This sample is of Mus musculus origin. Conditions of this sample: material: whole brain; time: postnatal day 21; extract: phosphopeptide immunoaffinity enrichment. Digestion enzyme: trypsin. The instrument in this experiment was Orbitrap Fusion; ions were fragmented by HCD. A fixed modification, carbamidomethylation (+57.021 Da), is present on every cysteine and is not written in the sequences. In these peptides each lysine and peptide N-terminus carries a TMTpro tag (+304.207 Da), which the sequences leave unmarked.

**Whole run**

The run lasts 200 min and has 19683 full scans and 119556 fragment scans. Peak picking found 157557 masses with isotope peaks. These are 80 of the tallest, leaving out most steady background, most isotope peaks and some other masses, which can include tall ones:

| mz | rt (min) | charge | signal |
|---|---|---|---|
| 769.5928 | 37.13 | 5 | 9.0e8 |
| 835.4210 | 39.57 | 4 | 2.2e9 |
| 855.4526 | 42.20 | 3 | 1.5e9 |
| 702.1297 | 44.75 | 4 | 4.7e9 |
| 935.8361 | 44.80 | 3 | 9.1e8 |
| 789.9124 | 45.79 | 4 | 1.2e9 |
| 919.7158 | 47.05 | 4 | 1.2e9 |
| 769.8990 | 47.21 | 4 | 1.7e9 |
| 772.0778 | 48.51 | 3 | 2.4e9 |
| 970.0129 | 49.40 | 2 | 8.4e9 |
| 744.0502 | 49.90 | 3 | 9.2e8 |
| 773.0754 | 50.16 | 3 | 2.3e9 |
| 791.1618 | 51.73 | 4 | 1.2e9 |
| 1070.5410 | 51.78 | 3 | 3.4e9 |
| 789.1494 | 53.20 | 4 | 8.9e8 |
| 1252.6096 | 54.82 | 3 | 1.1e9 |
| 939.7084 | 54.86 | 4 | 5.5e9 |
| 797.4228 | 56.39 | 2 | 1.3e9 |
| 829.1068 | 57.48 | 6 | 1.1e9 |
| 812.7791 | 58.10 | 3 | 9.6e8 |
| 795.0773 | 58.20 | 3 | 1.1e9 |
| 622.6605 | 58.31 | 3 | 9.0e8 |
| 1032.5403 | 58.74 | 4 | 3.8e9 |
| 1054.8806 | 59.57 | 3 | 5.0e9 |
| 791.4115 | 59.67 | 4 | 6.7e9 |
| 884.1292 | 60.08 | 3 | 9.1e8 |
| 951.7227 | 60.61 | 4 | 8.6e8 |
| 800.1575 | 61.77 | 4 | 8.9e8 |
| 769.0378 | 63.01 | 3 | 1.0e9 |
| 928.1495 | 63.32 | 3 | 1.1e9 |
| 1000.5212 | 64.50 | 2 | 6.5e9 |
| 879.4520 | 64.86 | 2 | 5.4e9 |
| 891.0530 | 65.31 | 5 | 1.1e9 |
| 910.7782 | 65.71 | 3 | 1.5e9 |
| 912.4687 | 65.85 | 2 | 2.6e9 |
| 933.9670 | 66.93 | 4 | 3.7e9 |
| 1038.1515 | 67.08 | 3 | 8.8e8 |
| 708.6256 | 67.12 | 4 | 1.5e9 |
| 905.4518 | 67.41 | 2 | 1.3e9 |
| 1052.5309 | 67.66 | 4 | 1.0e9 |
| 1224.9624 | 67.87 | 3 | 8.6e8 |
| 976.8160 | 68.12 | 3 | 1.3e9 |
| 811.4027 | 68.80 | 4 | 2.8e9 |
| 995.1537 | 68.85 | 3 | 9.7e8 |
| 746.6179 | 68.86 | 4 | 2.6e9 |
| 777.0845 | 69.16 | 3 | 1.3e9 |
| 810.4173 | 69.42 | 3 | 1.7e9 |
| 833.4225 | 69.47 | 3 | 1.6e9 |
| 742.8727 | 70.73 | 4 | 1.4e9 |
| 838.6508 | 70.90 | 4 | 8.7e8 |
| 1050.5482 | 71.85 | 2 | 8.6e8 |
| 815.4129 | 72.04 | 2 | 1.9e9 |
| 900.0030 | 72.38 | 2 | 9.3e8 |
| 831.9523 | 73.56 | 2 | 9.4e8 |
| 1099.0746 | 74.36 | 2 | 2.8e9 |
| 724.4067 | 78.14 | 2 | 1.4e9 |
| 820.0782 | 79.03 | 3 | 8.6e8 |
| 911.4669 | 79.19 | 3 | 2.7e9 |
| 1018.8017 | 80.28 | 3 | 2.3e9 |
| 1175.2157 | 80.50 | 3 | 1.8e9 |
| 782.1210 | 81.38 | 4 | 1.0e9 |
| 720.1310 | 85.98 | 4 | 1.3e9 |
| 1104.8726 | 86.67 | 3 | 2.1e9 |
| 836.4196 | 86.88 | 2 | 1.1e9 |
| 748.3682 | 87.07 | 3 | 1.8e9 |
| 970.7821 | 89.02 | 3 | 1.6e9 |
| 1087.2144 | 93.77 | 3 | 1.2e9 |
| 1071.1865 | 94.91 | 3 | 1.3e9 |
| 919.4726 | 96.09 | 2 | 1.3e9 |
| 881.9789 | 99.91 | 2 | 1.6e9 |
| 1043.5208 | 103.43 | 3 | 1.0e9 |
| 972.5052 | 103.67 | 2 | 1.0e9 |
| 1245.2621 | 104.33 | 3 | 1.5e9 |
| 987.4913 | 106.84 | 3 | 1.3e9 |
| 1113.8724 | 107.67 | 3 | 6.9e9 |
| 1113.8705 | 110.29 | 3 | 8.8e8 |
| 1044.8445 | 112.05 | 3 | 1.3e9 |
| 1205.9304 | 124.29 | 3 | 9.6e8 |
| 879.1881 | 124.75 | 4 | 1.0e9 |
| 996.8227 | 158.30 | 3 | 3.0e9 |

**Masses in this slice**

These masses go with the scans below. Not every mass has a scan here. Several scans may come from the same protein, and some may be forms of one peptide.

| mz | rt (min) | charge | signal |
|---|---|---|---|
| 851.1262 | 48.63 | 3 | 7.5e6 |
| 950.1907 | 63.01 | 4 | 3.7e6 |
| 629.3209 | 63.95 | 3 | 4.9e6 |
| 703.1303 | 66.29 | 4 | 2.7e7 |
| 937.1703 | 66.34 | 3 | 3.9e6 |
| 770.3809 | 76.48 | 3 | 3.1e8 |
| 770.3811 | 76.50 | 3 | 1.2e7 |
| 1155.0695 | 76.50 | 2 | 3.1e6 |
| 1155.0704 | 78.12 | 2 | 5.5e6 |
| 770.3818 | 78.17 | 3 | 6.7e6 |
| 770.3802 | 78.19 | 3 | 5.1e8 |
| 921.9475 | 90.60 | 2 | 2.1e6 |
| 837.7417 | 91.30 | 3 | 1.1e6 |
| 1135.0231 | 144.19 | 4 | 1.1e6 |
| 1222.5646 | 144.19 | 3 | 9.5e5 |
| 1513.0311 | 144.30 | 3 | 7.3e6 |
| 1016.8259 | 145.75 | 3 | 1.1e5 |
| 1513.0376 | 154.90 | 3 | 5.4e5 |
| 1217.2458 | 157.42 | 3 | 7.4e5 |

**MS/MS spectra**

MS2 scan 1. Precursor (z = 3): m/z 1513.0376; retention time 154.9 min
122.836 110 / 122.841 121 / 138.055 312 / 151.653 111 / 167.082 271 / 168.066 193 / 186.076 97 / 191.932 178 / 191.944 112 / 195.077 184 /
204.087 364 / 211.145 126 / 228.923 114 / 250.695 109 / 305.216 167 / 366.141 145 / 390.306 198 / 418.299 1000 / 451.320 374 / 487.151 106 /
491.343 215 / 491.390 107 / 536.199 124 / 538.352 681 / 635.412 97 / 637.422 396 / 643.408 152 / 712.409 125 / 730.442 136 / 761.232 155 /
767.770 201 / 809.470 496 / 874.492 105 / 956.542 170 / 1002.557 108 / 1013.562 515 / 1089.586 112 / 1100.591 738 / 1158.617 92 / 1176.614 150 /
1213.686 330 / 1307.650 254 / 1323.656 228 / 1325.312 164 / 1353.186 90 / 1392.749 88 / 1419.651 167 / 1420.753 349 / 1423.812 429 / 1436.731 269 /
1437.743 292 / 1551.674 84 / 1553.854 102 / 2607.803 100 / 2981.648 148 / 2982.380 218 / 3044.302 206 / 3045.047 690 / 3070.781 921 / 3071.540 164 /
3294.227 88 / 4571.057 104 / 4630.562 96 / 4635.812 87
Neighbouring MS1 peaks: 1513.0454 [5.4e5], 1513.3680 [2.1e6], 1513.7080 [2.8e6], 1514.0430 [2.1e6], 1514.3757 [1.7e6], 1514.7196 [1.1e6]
Explained peaks:
451.320	y1 +K
538.352	y2 +S
637.422	y3 +V
809.470	y5 +GD
956.542	y6 +F
1013.562	y7 +G
1100.591	y8 +S
1213.686	y9 +L
1423.812	y11 +PL
712.409	y11(2+)
418.299	b1 +L
643.408	b3 +PQ
730.442	b4 +S
874.492	b6 +GS
1002.557	b7 +Q
1089.586	b8 +S
1176.614	b9 +S
1323.656	b10 +M[Oxidation]
1436.731	b11 +I
1158.617	b9-H2O
390.306	a1
211.145	int(IP)
305.216	whole tag
1437.743	b11 iso1
Peptide candidates:
- LPQSGSQSSM[Oxidation]IPS[Phospho]PPEDDEEEDNDEPLLSGFGDVSK, 99%
Protein: Rab GTPase-activating protein 1 (Rabgap1, A2AWA9)

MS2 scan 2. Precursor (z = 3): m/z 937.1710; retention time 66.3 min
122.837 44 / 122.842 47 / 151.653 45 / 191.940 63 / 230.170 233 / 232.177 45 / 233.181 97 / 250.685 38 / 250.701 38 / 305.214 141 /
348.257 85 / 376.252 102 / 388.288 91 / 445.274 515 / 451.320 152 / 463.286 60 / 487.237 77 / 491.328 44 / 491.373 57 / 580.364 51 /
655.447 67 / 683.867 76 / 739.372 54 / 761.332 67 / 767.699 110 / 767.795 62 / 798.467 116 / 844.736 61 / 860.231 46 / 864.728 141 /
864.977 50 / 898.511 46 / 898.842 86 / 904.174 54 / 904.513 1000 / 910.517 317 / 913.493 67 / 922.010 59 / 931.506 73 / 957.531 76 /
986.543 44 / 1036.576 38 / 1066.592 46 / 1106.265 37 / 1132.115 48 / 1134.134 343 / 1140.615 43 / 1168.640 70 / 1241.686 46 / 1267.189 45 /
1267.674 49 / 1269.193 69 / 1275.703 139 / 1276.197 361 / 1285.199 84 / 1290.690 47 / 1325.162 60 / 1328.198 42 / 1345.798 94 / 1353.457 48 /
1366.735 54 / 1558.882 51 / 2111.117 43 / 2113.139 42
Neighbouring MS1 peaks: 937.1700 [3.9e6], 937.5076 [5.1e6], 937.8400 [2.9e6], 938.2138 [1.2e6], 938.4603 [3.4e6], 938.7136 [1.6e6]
Explained peaks:
451.320	y1 +K
580.364	y2 +E
798.467	y4 +FA
913.493	y5 +D
1345.798	y6 +K
922.010	y10(2+)
986.543	y11(2+) +E
1134.134	y14(2+) +PVV
376.252	b1 +A
739.372	b4 +S[Phospho]PV
1168.640	y15-H3PO4(2+)
445.274	b2-H3PO4
1366.735	b10-H3PO4
683.867	b10-H3PO4(2+)
957.531	b12-H3PO4(2+)
1066.592	b14-H3PO4(2+)
348.257	a1
904.513	parent-H3PO4(3+)
931.506	parent-NH3(3+)
305.214	whole tag
Peptide candidates:
- AS[Phospho]PVVEERPDKDFAEK, 99%
Protein: a variant or close relative of Leucine-rich repeat flightless-interacting protein 1 (Lrrfip1, Q3UZ39)

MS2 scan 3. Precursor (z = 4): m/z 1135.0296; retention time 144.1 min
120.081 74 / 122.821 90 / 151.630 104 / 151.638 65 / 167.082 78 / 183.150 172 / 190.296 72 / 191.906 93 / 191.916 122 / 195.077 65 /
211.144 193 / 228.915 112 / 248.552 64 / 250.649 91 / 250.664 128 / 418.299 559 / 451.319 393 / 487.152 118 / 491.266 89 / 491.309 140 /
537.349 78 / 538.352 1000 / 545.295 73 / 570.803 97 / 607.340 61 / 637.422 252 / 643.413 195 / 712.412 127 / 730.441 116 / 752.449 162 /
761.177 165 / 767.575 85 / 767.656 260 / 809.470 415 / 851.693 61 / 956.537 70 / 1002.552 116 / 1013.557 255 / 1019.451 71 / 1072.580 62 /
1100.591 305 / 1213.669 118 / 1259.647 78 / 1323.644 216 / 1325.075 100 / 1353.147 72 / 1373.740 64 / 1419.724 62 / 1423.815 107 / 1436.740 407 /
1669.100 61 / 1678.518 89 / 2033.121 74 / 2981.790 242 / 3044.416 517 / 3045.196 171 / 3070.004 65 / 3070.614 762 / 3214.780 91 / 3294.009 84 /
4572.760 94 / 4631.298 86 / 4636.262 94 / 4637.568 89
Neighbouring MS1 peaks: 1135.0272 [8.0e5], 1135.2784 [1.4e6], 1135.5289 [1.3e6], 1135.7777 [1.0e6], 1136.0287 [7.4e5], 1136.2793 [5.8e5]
The same neutral mass as scan 1, in a different charge state, but 11 min earlier. The peaks in common include that scan's y3, y5, y6, y7, y8, y9, y11 and y11(2+).
Explained peaks:
451.319	y1 +K
538.352	y2 +S
637.422	y3 +V
752.449	y4 +D
809.470	y5 +G
956.537	y6 +F
1013.557	y7 +G
1100.591	y8 +S
1213.669	y9 +L
607.340	y9(2+)
1423.815	y11 +PL
712.412	y11(2+)
418.299	b1 +L
643.413	b3 +PQ
730.441	b4 +S
1002.552	b7 +GSQ
1323.644	b10 +SSM[Oxidation]
1436.740	b11 +I
1419.724	b11-NH3
183.150	int(IP-CO)
211.144	int(IP)
120.081	immonium F
Peptide candidates:
- LPQSGSQSSM[Oxidation]IPS[Phospho]PPEDDEEEDNDEPLLSGFGDVSK, 90%
Protein: Rab GTPase-activating protein 1 (Rabgap1, A2AWA9)

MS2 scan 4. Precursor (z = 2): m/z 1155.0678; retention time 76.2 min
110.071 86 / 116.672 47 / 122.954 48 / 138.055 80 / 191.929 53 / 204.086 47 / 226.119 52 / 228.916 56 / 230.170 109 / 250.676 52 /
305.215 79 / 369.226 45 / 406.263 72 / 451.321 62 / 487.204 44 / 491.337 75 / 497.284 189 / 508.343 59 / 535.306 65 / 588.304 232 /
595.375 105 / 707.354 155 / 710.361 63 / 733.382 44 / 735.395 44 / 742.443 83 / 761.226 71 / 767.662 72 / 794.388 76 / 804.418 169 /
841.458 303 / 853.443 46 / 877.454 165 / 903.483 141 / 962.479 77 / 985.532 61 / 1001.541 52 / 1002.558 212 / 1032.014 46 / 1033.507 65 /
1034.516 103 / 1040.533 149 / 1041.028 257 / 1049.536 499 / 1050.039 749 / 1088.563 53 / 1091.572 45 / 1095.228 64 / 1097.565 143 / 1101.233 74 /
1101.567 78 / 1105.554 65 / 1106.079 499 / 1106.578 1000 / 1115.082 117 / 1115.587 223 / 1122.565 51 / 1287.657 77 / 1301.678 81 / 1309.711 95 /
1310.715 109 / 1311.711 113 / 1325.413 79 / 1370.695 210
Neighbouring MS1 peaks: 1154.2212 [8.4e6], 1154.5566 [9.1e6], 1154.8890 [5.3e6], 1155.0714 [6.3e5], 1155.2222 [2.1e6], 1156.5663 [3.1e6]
Explained peaks:
588.304	y5
841.458	y7 +PR
735.395	b5
1301.678	b10
1032.014	b16(2+)
1370.695	b11-H3PO4
1040.533	b17-H3PO4(2+)
1106.079	parent-H3PO4(2+)
305.215	whole tag
1041.028	b17-H3PO4(2+) iso1
1106.578	parent-H3PO4(2+) iso1
Peptide candidates:
- SGQASPSRPES[Phospho]PRPPFDL, 90%
Protein: Isoform 4 of Dynamin-1 (Dnm1, P39053-4) (or a close relative)

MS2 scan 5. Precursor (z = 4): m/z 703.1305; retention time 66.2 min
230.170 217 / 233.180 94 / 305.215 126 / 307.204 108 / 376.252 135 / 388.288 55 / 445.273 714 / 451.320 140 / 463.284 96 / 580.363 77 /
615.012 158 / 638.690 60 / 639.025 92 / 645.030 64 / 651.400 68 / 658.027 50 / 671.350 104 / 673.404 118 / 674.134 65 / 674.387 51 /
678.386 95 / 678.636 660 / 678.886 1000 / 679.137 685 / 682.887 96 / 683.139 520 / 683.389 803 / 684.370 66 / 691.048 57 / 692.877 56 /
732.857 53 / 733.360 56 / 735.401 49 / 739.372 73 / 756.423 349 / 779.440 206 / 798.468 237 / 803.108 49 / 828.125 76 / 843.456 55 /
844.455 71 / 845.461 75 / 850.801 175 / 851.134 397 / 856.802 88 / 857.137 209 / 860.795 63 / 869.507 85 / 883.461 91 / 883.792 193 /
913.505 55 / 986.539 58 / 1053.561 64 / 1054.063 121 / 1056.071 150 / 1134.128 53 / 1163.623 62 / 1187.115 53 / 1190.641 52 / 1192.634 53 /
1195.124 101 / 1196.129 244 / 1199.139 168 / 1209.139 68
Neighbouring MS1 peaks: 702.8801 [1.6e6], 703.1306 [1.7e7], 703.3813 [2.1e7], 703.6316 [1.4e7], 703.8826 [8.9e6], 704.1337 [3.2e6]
Same neutral mass as scan 2, at another charge and at about the same time. The peaks in common include scan 2's b1, b4, y1, y2, y4, y5, y11(2+) and y14(2+).
Explained peaks:
451.320	y1 +K
580.363	y2 +E
651.400	y3 +A
798.468	y4 +F
913.505	y5 +D
673.404	y6(2+) +K
779.440	y8(2+) +PD
615.012	y10(3+) +ER
986.539	y11(2+) +E
658.027	y11(3+)
691.048	y12(3+) +V
1134.128	y14(2+) +PV
756.423	y14(3+)
376.252	b1 +A
739.372	b4 +S[Phospho]PV
732.857	b10(2+)
671.350	b12(3+) +KD
445.273	b2-H3PO4
869.507	b6-H3PO4
678.636	parent-H3PO4(4+)
305.215	whole tag
678.886	parent-H3PO4(4+) iso1
679.137	parent-H3PO4(4+) iso2
733.360	b10(2+) iso1
Peptide candidates:
- AS[Phospho]PVVEERPDKDFAEK, 99%
Protein: a variant or close relative of Leucine-rich repeat flightless-interacting protein 1 (Lrrfip1, Q3UZ39)

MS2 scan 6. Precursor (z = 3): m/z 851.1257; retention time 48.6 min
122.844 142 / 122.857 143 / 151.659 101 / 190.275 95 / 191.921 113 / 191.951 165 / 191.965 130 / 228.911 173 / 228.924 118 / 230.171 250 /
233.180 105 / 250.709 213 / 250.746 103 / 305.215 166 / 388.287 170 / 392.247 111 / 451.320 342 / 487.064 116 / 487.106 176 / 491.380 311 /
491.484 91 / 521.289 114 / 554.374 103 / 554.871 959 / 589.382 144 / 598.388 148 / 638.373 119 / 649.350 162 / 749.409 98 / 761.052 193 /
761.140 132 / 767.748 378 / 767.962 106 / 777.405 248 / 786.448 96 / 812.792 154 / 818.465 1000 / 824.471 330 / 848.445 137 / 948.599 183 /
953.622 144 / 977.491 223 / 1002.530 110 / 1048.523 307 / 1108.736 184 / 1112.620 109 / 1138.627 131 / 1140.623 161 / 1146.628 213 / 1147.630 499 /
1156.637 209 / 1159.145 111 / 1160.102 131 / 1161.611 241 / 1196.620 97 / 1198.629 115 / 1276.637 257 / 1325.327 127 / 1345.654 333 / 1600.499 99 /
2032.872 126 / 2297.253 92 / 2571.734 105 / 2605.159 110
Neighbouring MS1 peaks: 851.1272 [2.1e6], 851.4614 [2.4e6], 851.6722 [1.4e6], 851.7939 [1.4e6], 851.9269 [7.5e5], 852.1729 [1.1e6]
Explained peaks:
451.320	y1 +K
1108.736	y4 +PQK
554.871	y4(2+)
638.373	y5(2+) +S[Phospho]
392.247	b1 +S
521.289	b2 +E
649.350	b3 +Q
777.405	b4 +Q
848.445	b5 +A
977.491	b6 +E
1048.523	b7 +A
1161.611	b8 +L
1276.637	b9 +D
589.382	y5-H3PO4(2+)
1345.654	b10-H3PO4
749.409	a4
818.465	parent-H3PO4(3+)
305.215	whole tag
Peptide candidates:
- SEQQAEALDS[Phospho]PQKK, 99%
Protein: Leucine-rich repeat flightless-interacting protein 1 (Lrrfip1, Q3UZ39)

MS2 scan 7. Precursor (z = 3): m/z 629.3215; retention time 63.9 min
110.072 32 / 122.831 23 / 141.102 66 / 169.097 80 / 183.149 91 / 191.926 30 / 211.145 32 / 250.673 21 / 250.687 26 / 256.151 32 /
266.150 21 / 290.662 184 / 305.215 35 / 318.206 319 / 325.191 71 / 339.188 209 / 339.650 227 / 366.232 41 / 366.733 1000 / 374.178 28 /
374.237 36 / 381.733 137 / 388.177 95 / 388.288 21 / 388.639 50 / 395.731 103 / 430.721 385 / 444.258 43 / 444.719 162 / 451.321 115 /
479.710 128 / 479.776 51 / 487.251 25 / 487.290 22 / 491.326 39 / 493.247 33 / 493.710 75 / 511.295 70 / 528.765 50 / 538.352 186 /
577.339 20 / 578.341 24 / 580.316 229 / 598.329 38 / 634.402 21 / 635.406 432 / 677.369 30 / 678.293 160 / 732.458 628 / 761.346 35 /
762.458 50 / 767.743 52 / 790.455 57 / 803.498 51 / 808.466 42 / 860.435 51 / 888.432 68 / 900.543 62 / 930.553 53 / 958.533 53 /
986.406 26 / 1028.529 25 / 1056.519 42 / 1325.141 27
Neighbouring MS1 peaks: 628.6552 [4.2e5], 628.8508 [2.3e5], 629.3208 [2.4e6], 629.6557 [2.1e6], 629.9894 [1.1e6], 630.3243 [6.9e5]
Explained peaks:
451.321	y1 +K
538.352	y2 +S
635.406	y3 +P
318.206	y3(2+)
732.458	y4 +P
366.733	y4(2+)
803.498	y5 +A
900.543	y6 +P
388.639	b3(2+) +S[Phospho]HS[Phospho]
986.406	b5 +PL
493.710	b5(2+)
511.295	b2-H3PO4
256.151	b2-H3PO4(2+)
678.293	b3-H3PO4
339.650	b3-H3PO4(2+)
388.177	b4-H3PO4(2+)
888.432	b5-H3PO4
444.719	b5-H3PO4(2+)
493.247	b6-H3PO4(2+)
1056.519	b7-H3PO4
528.765	b7-H3PO4(2+)
141.102	int(PA-CO)
169.097	int(PA)
183.149	int(PL-CO)
211.145	int(PL)
266.150	int(PAP)
110.072	immonium H
305.215	whole tag
Peptide candidates:
- S[Phospho]HS[Phospho]PLPAPPSK, 99%
Protein: Serine/arginine-rich splicing factor 6 (Srsf6, Q3TWW8)

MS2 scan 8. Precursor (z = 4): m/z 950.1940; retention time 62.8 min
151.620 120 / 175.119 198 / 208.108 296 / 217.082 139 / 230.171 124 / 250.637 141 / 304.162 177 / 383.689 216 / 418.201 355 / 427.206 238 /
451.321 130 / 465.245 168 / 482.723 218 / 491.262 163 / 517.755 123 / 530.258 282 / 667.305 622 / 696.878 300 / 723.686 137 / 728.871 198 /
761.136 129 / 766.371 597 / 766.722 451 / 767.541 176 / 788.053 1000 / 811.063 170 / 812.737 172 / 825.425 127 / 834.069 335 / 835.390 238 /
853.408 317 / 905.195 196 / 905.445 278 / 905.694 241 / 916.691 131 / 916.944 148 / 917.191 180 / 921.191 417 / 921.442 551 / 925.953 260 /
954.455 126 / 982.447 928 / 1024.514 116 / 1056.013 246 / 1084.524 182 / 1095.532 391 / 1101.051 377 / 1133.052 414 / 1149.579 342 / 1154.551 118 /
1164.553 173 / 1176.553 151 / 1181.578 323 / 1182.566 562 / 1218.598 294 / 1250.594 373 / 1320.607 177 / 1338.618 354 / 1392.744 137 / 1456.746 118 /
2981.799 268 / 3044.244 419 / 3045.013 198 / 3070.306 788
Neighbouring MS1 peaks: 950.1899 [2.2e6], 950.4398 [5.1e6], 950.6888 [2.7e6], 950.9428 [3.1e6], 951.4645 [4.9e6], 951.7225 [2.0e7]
Explained peaks:
175.119	y1 +R
304.162	y2 +E
530.258	y4 +PE
1456.746	y9
728.871	y9(2+)
925.953	y12(2+) +HQE
1056.013	y14(2+) +PY
1084.524	y15(2+) +G
1133.052	y16(2+) +P
1181.578	y17(2+) +P
788.053	y17(3+)
465.245	b1 +C
667.305	b3 +SD
766.371	b4 +V
853.408	b5 +S
982.447	b6 +E
1095.532	b7 +L
1182.566	b8 +S
1392.744	y9-CH4SO
696.878	y9-CH4SO(2+)
916.944	y12-H2O(2+)
1101.051	y16-CH4SO(2+)
1149.579	y17-CH4SO(2+)
835.390	b5-H2O
1164.553	b8-H2O
1338.618	b10-H3PO4
954.455	a6
217.082	int(SE)
Peptide candidates:
- CSDVSELSSS[Phospho]PPGPYHQEPYM[Oxidation]SKPEER, 90%
- CSDVSELSS[Phospho]SPPGPYHQEPYM[Oxidation]SKPEER, 10%
These differ only in where the modification sits.
Protein: 5'-AMP-activated protein kinase subunit beta-1 (Prkab1, Q9R078)

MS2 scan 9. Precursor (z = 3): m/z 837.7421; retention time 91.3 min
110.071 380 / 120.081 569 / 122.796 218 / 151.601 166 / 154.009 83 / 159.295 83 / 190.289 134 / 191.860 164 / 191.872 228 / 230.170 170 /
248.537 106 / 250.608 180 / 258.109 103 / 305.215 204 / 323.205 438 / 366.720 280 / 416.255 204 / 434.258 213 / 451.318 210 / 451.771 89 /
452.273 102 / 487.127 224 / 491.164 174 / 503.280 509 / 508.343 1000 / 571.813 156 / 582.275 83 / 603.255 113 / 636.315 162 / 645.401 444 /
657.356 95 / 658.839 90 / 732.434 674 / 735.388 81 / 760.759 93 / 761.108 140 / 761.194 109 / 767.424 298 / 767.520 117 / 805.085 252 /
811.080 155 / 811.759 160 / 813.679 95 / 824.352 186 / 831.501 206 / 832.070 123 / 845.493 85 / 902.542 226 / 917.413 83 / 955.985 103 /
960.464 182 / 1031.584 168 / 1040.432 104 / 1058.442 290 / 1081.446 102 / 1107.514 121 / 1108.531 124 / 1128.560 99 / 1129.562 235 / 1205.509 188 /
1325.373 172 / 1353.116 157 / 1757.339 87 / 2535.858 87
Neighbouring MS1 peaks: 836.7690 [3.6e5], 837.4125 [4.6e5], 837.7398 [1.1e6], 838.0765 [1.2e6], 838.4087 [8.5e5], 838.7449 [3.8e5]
Explained peaks:
451.318	y1 +K
508.343	y2 +G
645.401	y3 +H
323.205	y3(2+)
732.434	y4 +S
366.720	y4(2+)
831.501	y5 +V
416.255	y5(2+)
902.542	y6 +A
451.771	y6(2+)
1031.584	y7 +E
955.985	y15(2+)
434.258	b1 +E
1058.442	b7
1205.509	b8 +F
571.813	y8-NH3(2+)
503.280	b2-H3PO4
657.356	b4-H3PO4
824.352	b5-H2O
960.464	b7-H3PO4
1040.432	b7-H2O
805.085	parent-H3PO4(3+)
832.070	parent-NH3(3+)
258.109	int(QE)
110.071	immonium H
120.081	immonium F
305.215	whole tag
452.273	y6(2+) iso1
Peptide candidates:
- ES[Phospho]PGSSEFFQEAVSHGK, 99%
Protein: Mesoderm induction early response protein 1 (Mier1, Q5UAK0)

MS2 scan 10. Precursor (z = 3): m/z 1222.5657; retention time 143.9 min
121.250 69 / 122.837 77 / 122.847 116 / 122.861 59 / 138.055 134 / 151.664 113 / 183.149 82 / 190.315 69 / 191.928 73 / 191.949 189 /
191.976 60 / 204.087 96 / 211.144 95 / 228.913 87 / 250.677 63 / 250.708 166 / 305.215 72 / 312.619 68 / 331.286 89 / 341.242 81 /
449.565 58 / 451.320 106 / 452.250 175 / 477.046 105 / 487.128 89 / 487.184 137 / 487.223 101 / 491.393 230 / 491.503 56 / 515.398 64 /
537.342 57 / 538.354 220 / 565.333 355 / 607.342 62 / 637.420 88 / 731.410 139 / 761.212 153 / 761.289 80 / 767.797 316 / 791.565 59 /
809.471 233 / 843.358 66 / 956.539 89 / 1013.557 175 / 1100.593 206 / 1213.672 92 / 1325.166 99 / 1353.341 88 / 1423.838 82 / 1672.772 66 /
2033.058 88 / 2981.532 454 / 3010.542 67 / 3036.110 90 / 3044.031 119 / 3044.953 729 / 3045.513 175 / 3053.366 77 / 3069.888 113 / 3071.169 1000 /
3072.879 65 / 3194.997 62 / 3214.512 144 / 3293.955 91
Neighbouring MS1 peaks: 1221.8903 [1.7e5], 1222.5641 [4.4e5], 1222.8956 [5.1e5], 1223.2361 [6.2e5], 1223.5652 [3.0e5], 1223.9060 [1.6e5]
Compared with scan 3, this peptide measures about 871.41 Da lighter. The two peak together, so the shorter may have broken off the longer in the ion source. Recurring here: that scan's y2, y3, y5, y6, y7, y8, y9 and y9(2+). Moved by the same mass: that scan's b11 to 565.333 (b2 here).
Explained peaks:
451.320	y1 +K
538.354	y2 +S
637.420	y3 +V
809.471	y5 +GD
956.539	y6 +F
1013.557	y7 +G
1100.593	y8 +S
1213.672	y9 +L
607.342	y9(2+)
452.250	b1 +M[Oxidation]
565.333	b2 +I
731.410	b4-H3PO4
537.342	a2
305.215	whole tag
Peptide candidates:
- M[Oxidation]IPS[Phospho]PPEDDEEEDNDEPLLSGFGDVSK, 90%
Protein: Rab GTPase-activating protein 1 (Rabgap1, A2AWA9)

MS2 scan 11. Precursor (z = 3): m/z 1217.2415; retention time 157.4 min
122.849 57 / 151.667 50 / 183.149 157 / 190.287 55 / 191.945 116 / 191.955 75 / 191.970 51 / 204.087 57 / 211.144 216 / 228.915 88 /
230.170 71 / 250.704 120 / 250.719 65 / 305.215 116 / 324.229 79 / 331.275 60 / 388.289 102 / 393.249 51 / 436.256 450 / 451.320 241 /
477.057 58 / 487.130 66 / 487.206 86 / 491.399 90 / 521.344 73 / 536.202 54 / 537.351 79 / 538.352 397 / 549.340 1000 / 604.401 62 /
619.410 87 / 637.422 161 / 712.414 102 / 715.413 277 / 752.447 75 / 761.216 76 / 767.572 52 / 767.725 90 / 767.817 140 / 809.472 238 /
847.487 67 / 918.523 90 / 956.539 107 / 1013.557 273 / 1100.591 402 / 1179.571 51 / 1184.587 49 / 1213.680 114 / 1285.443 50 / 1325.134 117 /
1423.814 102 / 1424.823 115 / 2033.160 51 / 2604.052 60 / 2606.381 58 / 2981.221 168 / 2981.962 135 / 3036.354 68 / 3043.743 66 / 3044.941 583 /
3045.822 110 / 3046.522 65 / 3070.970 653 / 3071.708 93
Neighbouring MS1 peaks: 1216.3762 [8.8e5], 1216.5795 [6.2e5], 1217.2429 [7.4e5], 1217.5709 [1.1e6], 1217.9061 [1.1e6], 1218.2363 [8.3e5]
Against scan 10, the neutral mass is about 15.97 Da lighter. The peaks in common include scan 10's y1, y2, y3, y5, y6, y7, y8 and y9.
Explained peaks:
451.320	y1 +K
538.352	y2 +S
637.422	y3 +V
752.447	y4 +D
809.472	y5 +G
956.539	y6 +F
1013.557	y7 +G
1100.591	y8 +S
1213.680	y9 +L
1423.814	y11 +PL
712.414	y11(2+)
436.256	b1 +M
549.340	b2 +I
619.410	y3-H2O
715.413	b4-H3PO4
521.344	a2
183.149	int(IP-CO)
211.144	int(IP)
324.229	int(PLL)
305.215	whole tag
1424.823	y11 iso1
Peptide candidates:
- MIPS[Phospho]PPEDDEEEDNDEPLLSGFGDVSK, 99%
Protein: Rab GTPase-activating protein 1 (Rabgap1, A2AWA9)

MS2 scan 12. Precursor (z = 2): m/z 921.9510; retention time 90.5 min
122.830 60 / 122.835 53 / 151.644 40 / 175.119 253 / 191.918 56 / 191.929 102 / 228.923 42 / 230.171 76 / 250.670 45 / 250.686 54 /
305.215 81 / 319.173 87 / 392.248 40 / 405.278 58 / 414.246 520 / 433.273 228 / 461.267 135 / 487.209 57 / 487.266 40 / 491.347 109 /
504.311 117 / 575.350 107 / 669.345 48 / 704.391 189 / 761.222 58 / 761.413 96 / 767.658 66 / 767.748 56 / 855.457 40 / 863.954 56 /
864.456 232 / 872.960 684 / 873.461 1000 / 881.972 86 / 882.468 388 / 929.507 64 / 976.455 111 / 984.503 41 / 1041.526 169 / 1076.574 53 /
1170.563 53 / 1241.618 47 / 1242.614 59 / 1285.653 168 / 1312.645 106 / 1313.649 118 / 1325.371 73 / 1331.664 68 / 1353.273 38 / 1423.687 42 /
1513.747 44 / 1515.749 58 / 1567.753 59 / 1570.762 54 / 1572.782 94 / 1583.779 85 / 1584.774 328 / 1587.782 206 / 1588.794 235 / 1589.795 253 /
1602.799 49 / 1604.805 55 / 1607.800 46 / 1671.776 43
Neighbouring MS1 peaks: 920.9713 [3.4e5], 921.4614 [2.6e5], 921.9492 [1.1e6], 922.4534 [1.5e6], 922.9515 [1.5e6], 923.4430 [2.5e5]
Explained peaks:
175.119	y1 +R
414.246	y4 +PAA
433.273	b1 +Q
504.311	b2 +A
575.350	b3 +A
704.391	b4 +E
761.413	b5 +G
929.507	b7 +PA
1076.574	b8 +F
669.345	y6-H3PO4
984.503	y9-H3PO4
1041.526	y10-H3PO4
1170.563	y11-H3PO4
1241.618	y12-H3PO4
1312.645	y13-H3PO4
1331.664	b10-H3PO4
405.278	a1
872.960	parent-H3PO4(2+)
305.215	whole tag
873.461	parent-H3PO4(2+) iso1
1242.614	y12-H3PO4 iso1
1313.649	y13-H3PO4 iso1
Peptide candidates:
- QAAEGPAFWS[Phospho]PAAR, 99%
Protein: Protein TMED8 (Tmed8, Q3UHI4)

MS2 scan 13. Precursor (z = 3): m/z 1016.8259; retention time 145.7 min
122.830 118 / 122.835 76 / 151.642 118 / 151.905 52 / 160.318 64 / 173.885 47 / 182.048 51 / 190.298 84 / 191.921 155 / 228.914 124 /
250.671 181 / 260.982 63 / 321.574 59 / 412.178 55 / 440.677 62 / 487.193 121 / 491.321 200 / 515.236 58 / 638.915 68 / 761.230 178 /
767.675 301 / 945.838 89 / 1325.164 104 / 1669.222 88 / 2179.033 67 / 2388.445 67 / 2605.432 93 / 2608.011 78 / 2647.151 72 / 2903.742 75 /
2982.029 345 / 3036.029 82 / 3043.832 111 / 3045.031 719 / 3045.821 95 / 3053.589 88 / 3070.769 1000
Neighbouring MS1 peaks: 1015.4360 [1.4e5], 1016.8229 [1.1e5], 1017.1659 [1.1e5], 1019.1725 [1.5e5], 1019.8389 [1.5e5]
Explained peaks: none
Peptide candidates: no confident match

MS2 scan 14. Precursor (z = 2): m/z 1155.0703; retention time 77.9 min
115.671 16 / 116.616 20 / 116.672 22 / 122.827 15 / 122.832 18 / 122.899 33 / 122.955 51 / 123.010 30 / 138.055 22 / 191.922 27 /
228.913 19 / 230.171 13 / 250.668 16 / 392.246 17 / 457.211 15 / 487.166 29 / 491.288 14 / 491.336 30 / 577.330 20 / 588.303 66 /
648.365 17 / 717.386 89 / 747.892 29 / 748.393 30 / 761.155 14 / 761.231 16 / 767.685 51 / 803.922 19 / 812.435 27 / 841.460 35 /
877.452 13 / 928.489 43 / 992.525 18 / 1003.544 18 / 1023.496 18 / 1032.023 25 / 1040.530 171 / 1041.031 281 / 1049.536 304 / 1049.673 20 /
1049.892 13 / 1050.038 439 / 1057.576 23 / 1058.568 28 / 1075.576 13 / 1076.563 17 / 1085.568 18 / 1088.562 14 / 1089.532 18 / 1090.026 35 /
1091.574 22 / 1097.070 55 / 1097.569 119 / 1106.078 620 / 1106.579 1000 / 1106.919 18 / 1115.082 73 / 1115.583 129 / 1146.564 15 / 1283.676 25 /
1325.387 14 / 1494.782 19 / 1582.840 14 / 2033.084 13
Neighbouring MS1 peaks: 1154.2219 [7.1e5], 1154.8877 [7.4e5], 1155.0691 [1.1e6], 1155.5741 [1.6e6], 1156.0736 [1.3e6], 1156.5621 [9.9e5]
The same precursor as scan 4, but 2 min later. A modification may sit on another residue here, which would move the fragments between the two sites. Shared peaks include that scan's b16(2+), y5 and y7.
Explained peaks:
588.303	y5
841.460	y7 +PR
928.489	y8 +S
1494.782	y13
747.892	y13(2+)
392.246	b1 +S
577.330	b3 +GQ
648.365	b4 +A
1032.023	b16(2+)
1089.532	b17(2+) +D
717.386	b5-H3PO4
1057.576	b8-H3PO4
1283.676	b10-H3PO4
812.435	b13-H3PO4(2+)
1023.496	b16-NH3(2+)
1040.530	b17-H3PO4(2+)
1106.078	parent-H3PO4(2+)
1146.564	parent-NH3(2+)
457.211	int(PPFD)
748.393	y13(2+) iso1
1041.031	b17-H3PO4(2+) iso1
1090.026	b17(2+) iso1
1106.579	parent-H3PO4(2+) iso1
Peptide candidates:
- SGQAS[Phospho]PSRPESPRPPFDL, 98%
Protein: Isoform 4 of Dynamin-1 (Dnm1, P39053-4) (or a close relative)

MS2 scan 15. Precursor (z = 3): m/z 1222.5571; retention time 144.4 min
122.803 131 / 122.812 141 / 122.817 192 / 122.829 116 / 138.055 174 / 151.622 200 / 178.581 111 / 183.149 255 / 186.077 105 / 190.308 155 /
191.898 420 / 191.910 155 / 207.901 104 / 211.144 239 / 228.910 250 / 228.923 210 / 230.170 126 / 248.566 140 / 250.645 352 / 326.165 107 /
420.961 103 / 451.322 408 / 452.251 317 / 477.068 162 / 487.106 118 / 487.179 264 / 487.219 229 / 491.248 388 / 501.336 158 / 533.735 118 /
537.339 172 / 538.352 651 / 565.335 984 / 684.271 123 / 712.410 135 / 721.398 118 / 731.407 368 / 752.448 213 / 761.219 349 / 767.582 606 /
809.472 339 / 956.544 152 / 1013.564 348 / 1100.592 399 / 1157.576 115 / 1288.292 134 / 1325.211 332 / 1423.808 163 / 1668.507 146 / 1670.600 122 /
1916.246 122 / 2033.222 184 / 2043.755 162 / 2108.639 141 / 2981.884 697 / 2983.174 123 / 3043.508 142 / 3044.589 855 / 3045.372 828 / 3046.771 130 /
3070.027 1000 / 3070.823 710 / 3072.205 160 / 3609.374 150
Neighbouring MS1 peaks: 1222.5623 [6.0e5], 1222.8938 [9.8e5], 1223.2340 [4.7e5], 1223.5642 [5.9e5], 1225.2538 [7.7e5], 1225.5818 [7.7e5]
The same precursor as scan 10 and at about the same time. Shared peaks include that scan's b1, b2, y1, y2, y5, y6, y7 and y8.
Explained peaks:
451.322	y1 +K
538.352	y2 +S
752.448	y4 +DV
809.472	y5 +G
956.544	y6 +F
1013.564	y7 +G
1100.592	y8 +S
1423.808	y11 +PLL
712.410	y11(2+)
452.251	b1 +M[Oxidation]
565.335	b2 +I
501.336	b2-CH4SO
731.407	b4-H3PO4
537.339	a2
Peptide candidates:
- M[Oxidation]IPS[Phospho]PPEDDEEEDNDEPLLSGFGDVSK, 90%
Protein: Rab GTPase-activating protein 1 (Rabgap1, A2AWA9)

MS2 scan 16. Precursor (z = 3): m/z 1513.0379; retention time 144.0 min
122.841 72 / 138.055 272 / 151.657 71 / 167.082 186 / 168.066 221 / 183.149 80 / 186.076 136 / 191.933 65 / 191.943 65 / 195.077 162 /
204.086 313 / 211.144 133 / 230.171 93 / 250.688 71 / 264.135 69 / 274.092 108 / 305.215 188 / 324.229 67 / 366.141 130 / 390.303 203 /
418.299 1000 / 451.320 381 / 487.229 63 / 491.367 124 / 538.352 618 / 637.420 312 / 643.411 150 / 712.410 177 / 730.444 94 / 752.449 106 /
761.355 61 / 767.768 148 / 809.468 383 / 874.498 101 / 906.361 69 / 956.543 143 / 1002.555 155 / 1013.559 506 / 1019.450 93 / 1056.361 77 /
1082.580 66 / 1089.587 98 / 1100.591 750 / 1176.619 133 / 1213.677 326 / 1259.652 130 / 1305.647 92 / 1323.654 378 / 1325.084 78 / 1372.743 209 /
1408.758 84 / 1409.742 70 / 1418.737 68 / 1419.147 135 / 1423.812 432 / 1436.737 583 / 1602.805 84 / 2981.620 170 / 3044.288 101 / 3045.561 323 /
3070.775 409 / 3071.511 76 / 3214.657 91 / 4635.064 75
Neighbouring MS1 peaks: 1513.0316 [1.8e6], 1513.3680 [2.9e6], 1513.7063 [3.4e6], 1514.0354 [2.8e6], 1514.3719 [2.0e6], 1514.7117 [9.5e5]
The same precursor as scan 1, but 11 min earlier. Shared peaks include that scan's y3, y5, y6, y7, y8, y9, y11 and y11(2+).
Explained peaks:
451.320	y1 +K
538.352	y2 +S
637.420	y3 +V
752.449	y4 +D
809.468	y5 +G
956.543	y6 +F
1013.559	y7 +G
1100.591	y8 +S
1213.677	y9 +L
1423.812	y11 +PL
712.410	y11(2+)
1419.147	y23(2+)
418.299	b1 +L
643.411	b3 +PQ
730.444	b4 +S
874.498	b6 +GS
1002.555	b7 +Q
1089.587	b8 +S
1176.619	b9 +S
1323.654	b10 +M[Oxidation]
1436.737	b11 +I
1082.580	y8-H2O
1259.652	b10-CH4SO
1305.647	b10-H2O
1372.743	b11-CH4SO
1418.737	b11-H2O
1602.805	b13-H3PO4
390.303	a1
183.149	int(IP-CO)
211.144	int(IP)
324.229	int(PLL)
305.215	whole tag
Peptide candidates:
- LPQSGSQSSM[Oxidation]IPS[Phospho]PPEDDEEEDNDEPLLSGFGDVSK, 99%
Protein: Rab GTPase-activating protein 1 (Rabgap1, A2AWA9)

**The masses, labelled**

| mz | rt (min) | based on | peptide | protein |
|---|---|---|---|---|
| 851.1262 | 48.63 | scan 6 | SEQQAEALDS[Phospho]PQKK | Lrrfip1 |
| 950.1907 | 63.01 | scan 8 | CSDVSELSSS[Phospho]PPGPYHQEPYM[Oxidation]SKPEER (site uncertain) | Prkab1 |
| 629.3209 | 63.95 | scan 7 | S[Phospho]HS[Phospho]PLPAPPSK | Srsf6 |
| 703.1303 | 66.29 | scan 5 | AS[Phospho]PVVEERPDKDFAEK | a variant or close relative of Lrrfip1 |
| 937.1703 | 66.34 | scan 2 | AS[Phospho]PVVEERPDKDFAEK | a variant or close relative of Lrrfip1 |
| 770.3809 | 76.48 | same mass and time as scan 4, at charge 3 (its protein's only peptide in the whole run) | SGQASPSRPES[Phospho]PRPPFDL | Dnm1 (or a close relative) (rests on one peptide) |
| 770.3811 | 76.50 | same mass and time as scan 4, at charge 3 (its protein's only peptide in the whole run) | SGQASPSRPES[Phospho]PRPPFDL | Dnm1 (or a close relative) (rests on one peptide) |
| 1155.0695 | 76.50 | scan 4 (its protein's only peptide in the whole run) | SGQASPSRPES[Phospho]PRPPFDL | Dnm1 (or a close relative) (rests on one peptide) |
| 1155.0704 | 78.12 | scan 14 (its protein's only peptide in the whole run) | SGQAS[Phospho]PSRPESPRPPFDL | Dnm1 (or a close relative) (rests on one peptide) |
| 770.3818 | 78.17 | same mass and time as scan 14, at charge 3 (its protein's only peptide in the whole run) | SGQAS[Phospho]PSRPESPRPPFDL | Dnm1 (or a close relative) (rests on one peptide) |
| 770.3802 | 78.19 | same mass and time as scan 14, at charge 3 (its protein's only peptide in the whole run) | SGQAS[Phospho]PSRPESPRPPFDL | Dnm1 (or a close relative) (rests on one peptide) |
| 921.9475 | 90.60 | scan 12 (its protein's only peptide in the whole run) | QAAEGPAFWS[Phospho]PAAR | Tmed8 (rests on one peptide) |
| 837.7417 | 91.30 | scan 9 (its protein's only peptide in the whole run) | ES[Phospho]PGSSEFFQEAVSHGK | Mier1 (rests on one peptide) |
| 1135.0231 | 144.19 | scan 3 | LPQSGSQSSM[Oxidation]IPS[Phospho]PPEDDEEEDNDEPLLSGFGDVSK | Rabgap1 |
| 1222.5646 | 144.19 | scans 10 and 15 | M[Oxidation]IPS[Phospho]PPEDDEEEDNDEPLLSGFGDVSK | Rabgap1 |
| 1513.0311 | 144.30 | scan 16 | LPQSGSQSSM[Oxidation]IPS[Phospho]PPEDDEEEDNDEPLLSGFGDVSK | Rabgap1 |
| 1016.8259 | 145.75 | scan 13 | not assigned | - |
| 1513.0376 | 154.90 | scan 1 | LPQSGSQSSM[Oxidation]IPS[Phospho]PPEDDEEEDNDEPLLSGFGDVSK | Rabgap1 |
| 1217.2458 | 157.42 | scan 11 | MIPS[Phospho]PPEDDEEEDNDEPLLSGFGDVSK | Rabgap1 |

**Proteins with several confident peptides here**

- Scans 1, 3, 10, 11, 15 and 16: 2 peptides of Rab GTPase-activating protein 1 (Rabgap1, A2AWA9). These scans cover residues 491-526 of its 1064 residues.
- Scans 2, 5 and 6: 2 peptides of Leucine-rich repeat flightless-interacting protein 1 (Lrrfip1, Q3UZ39) or of its close relatives.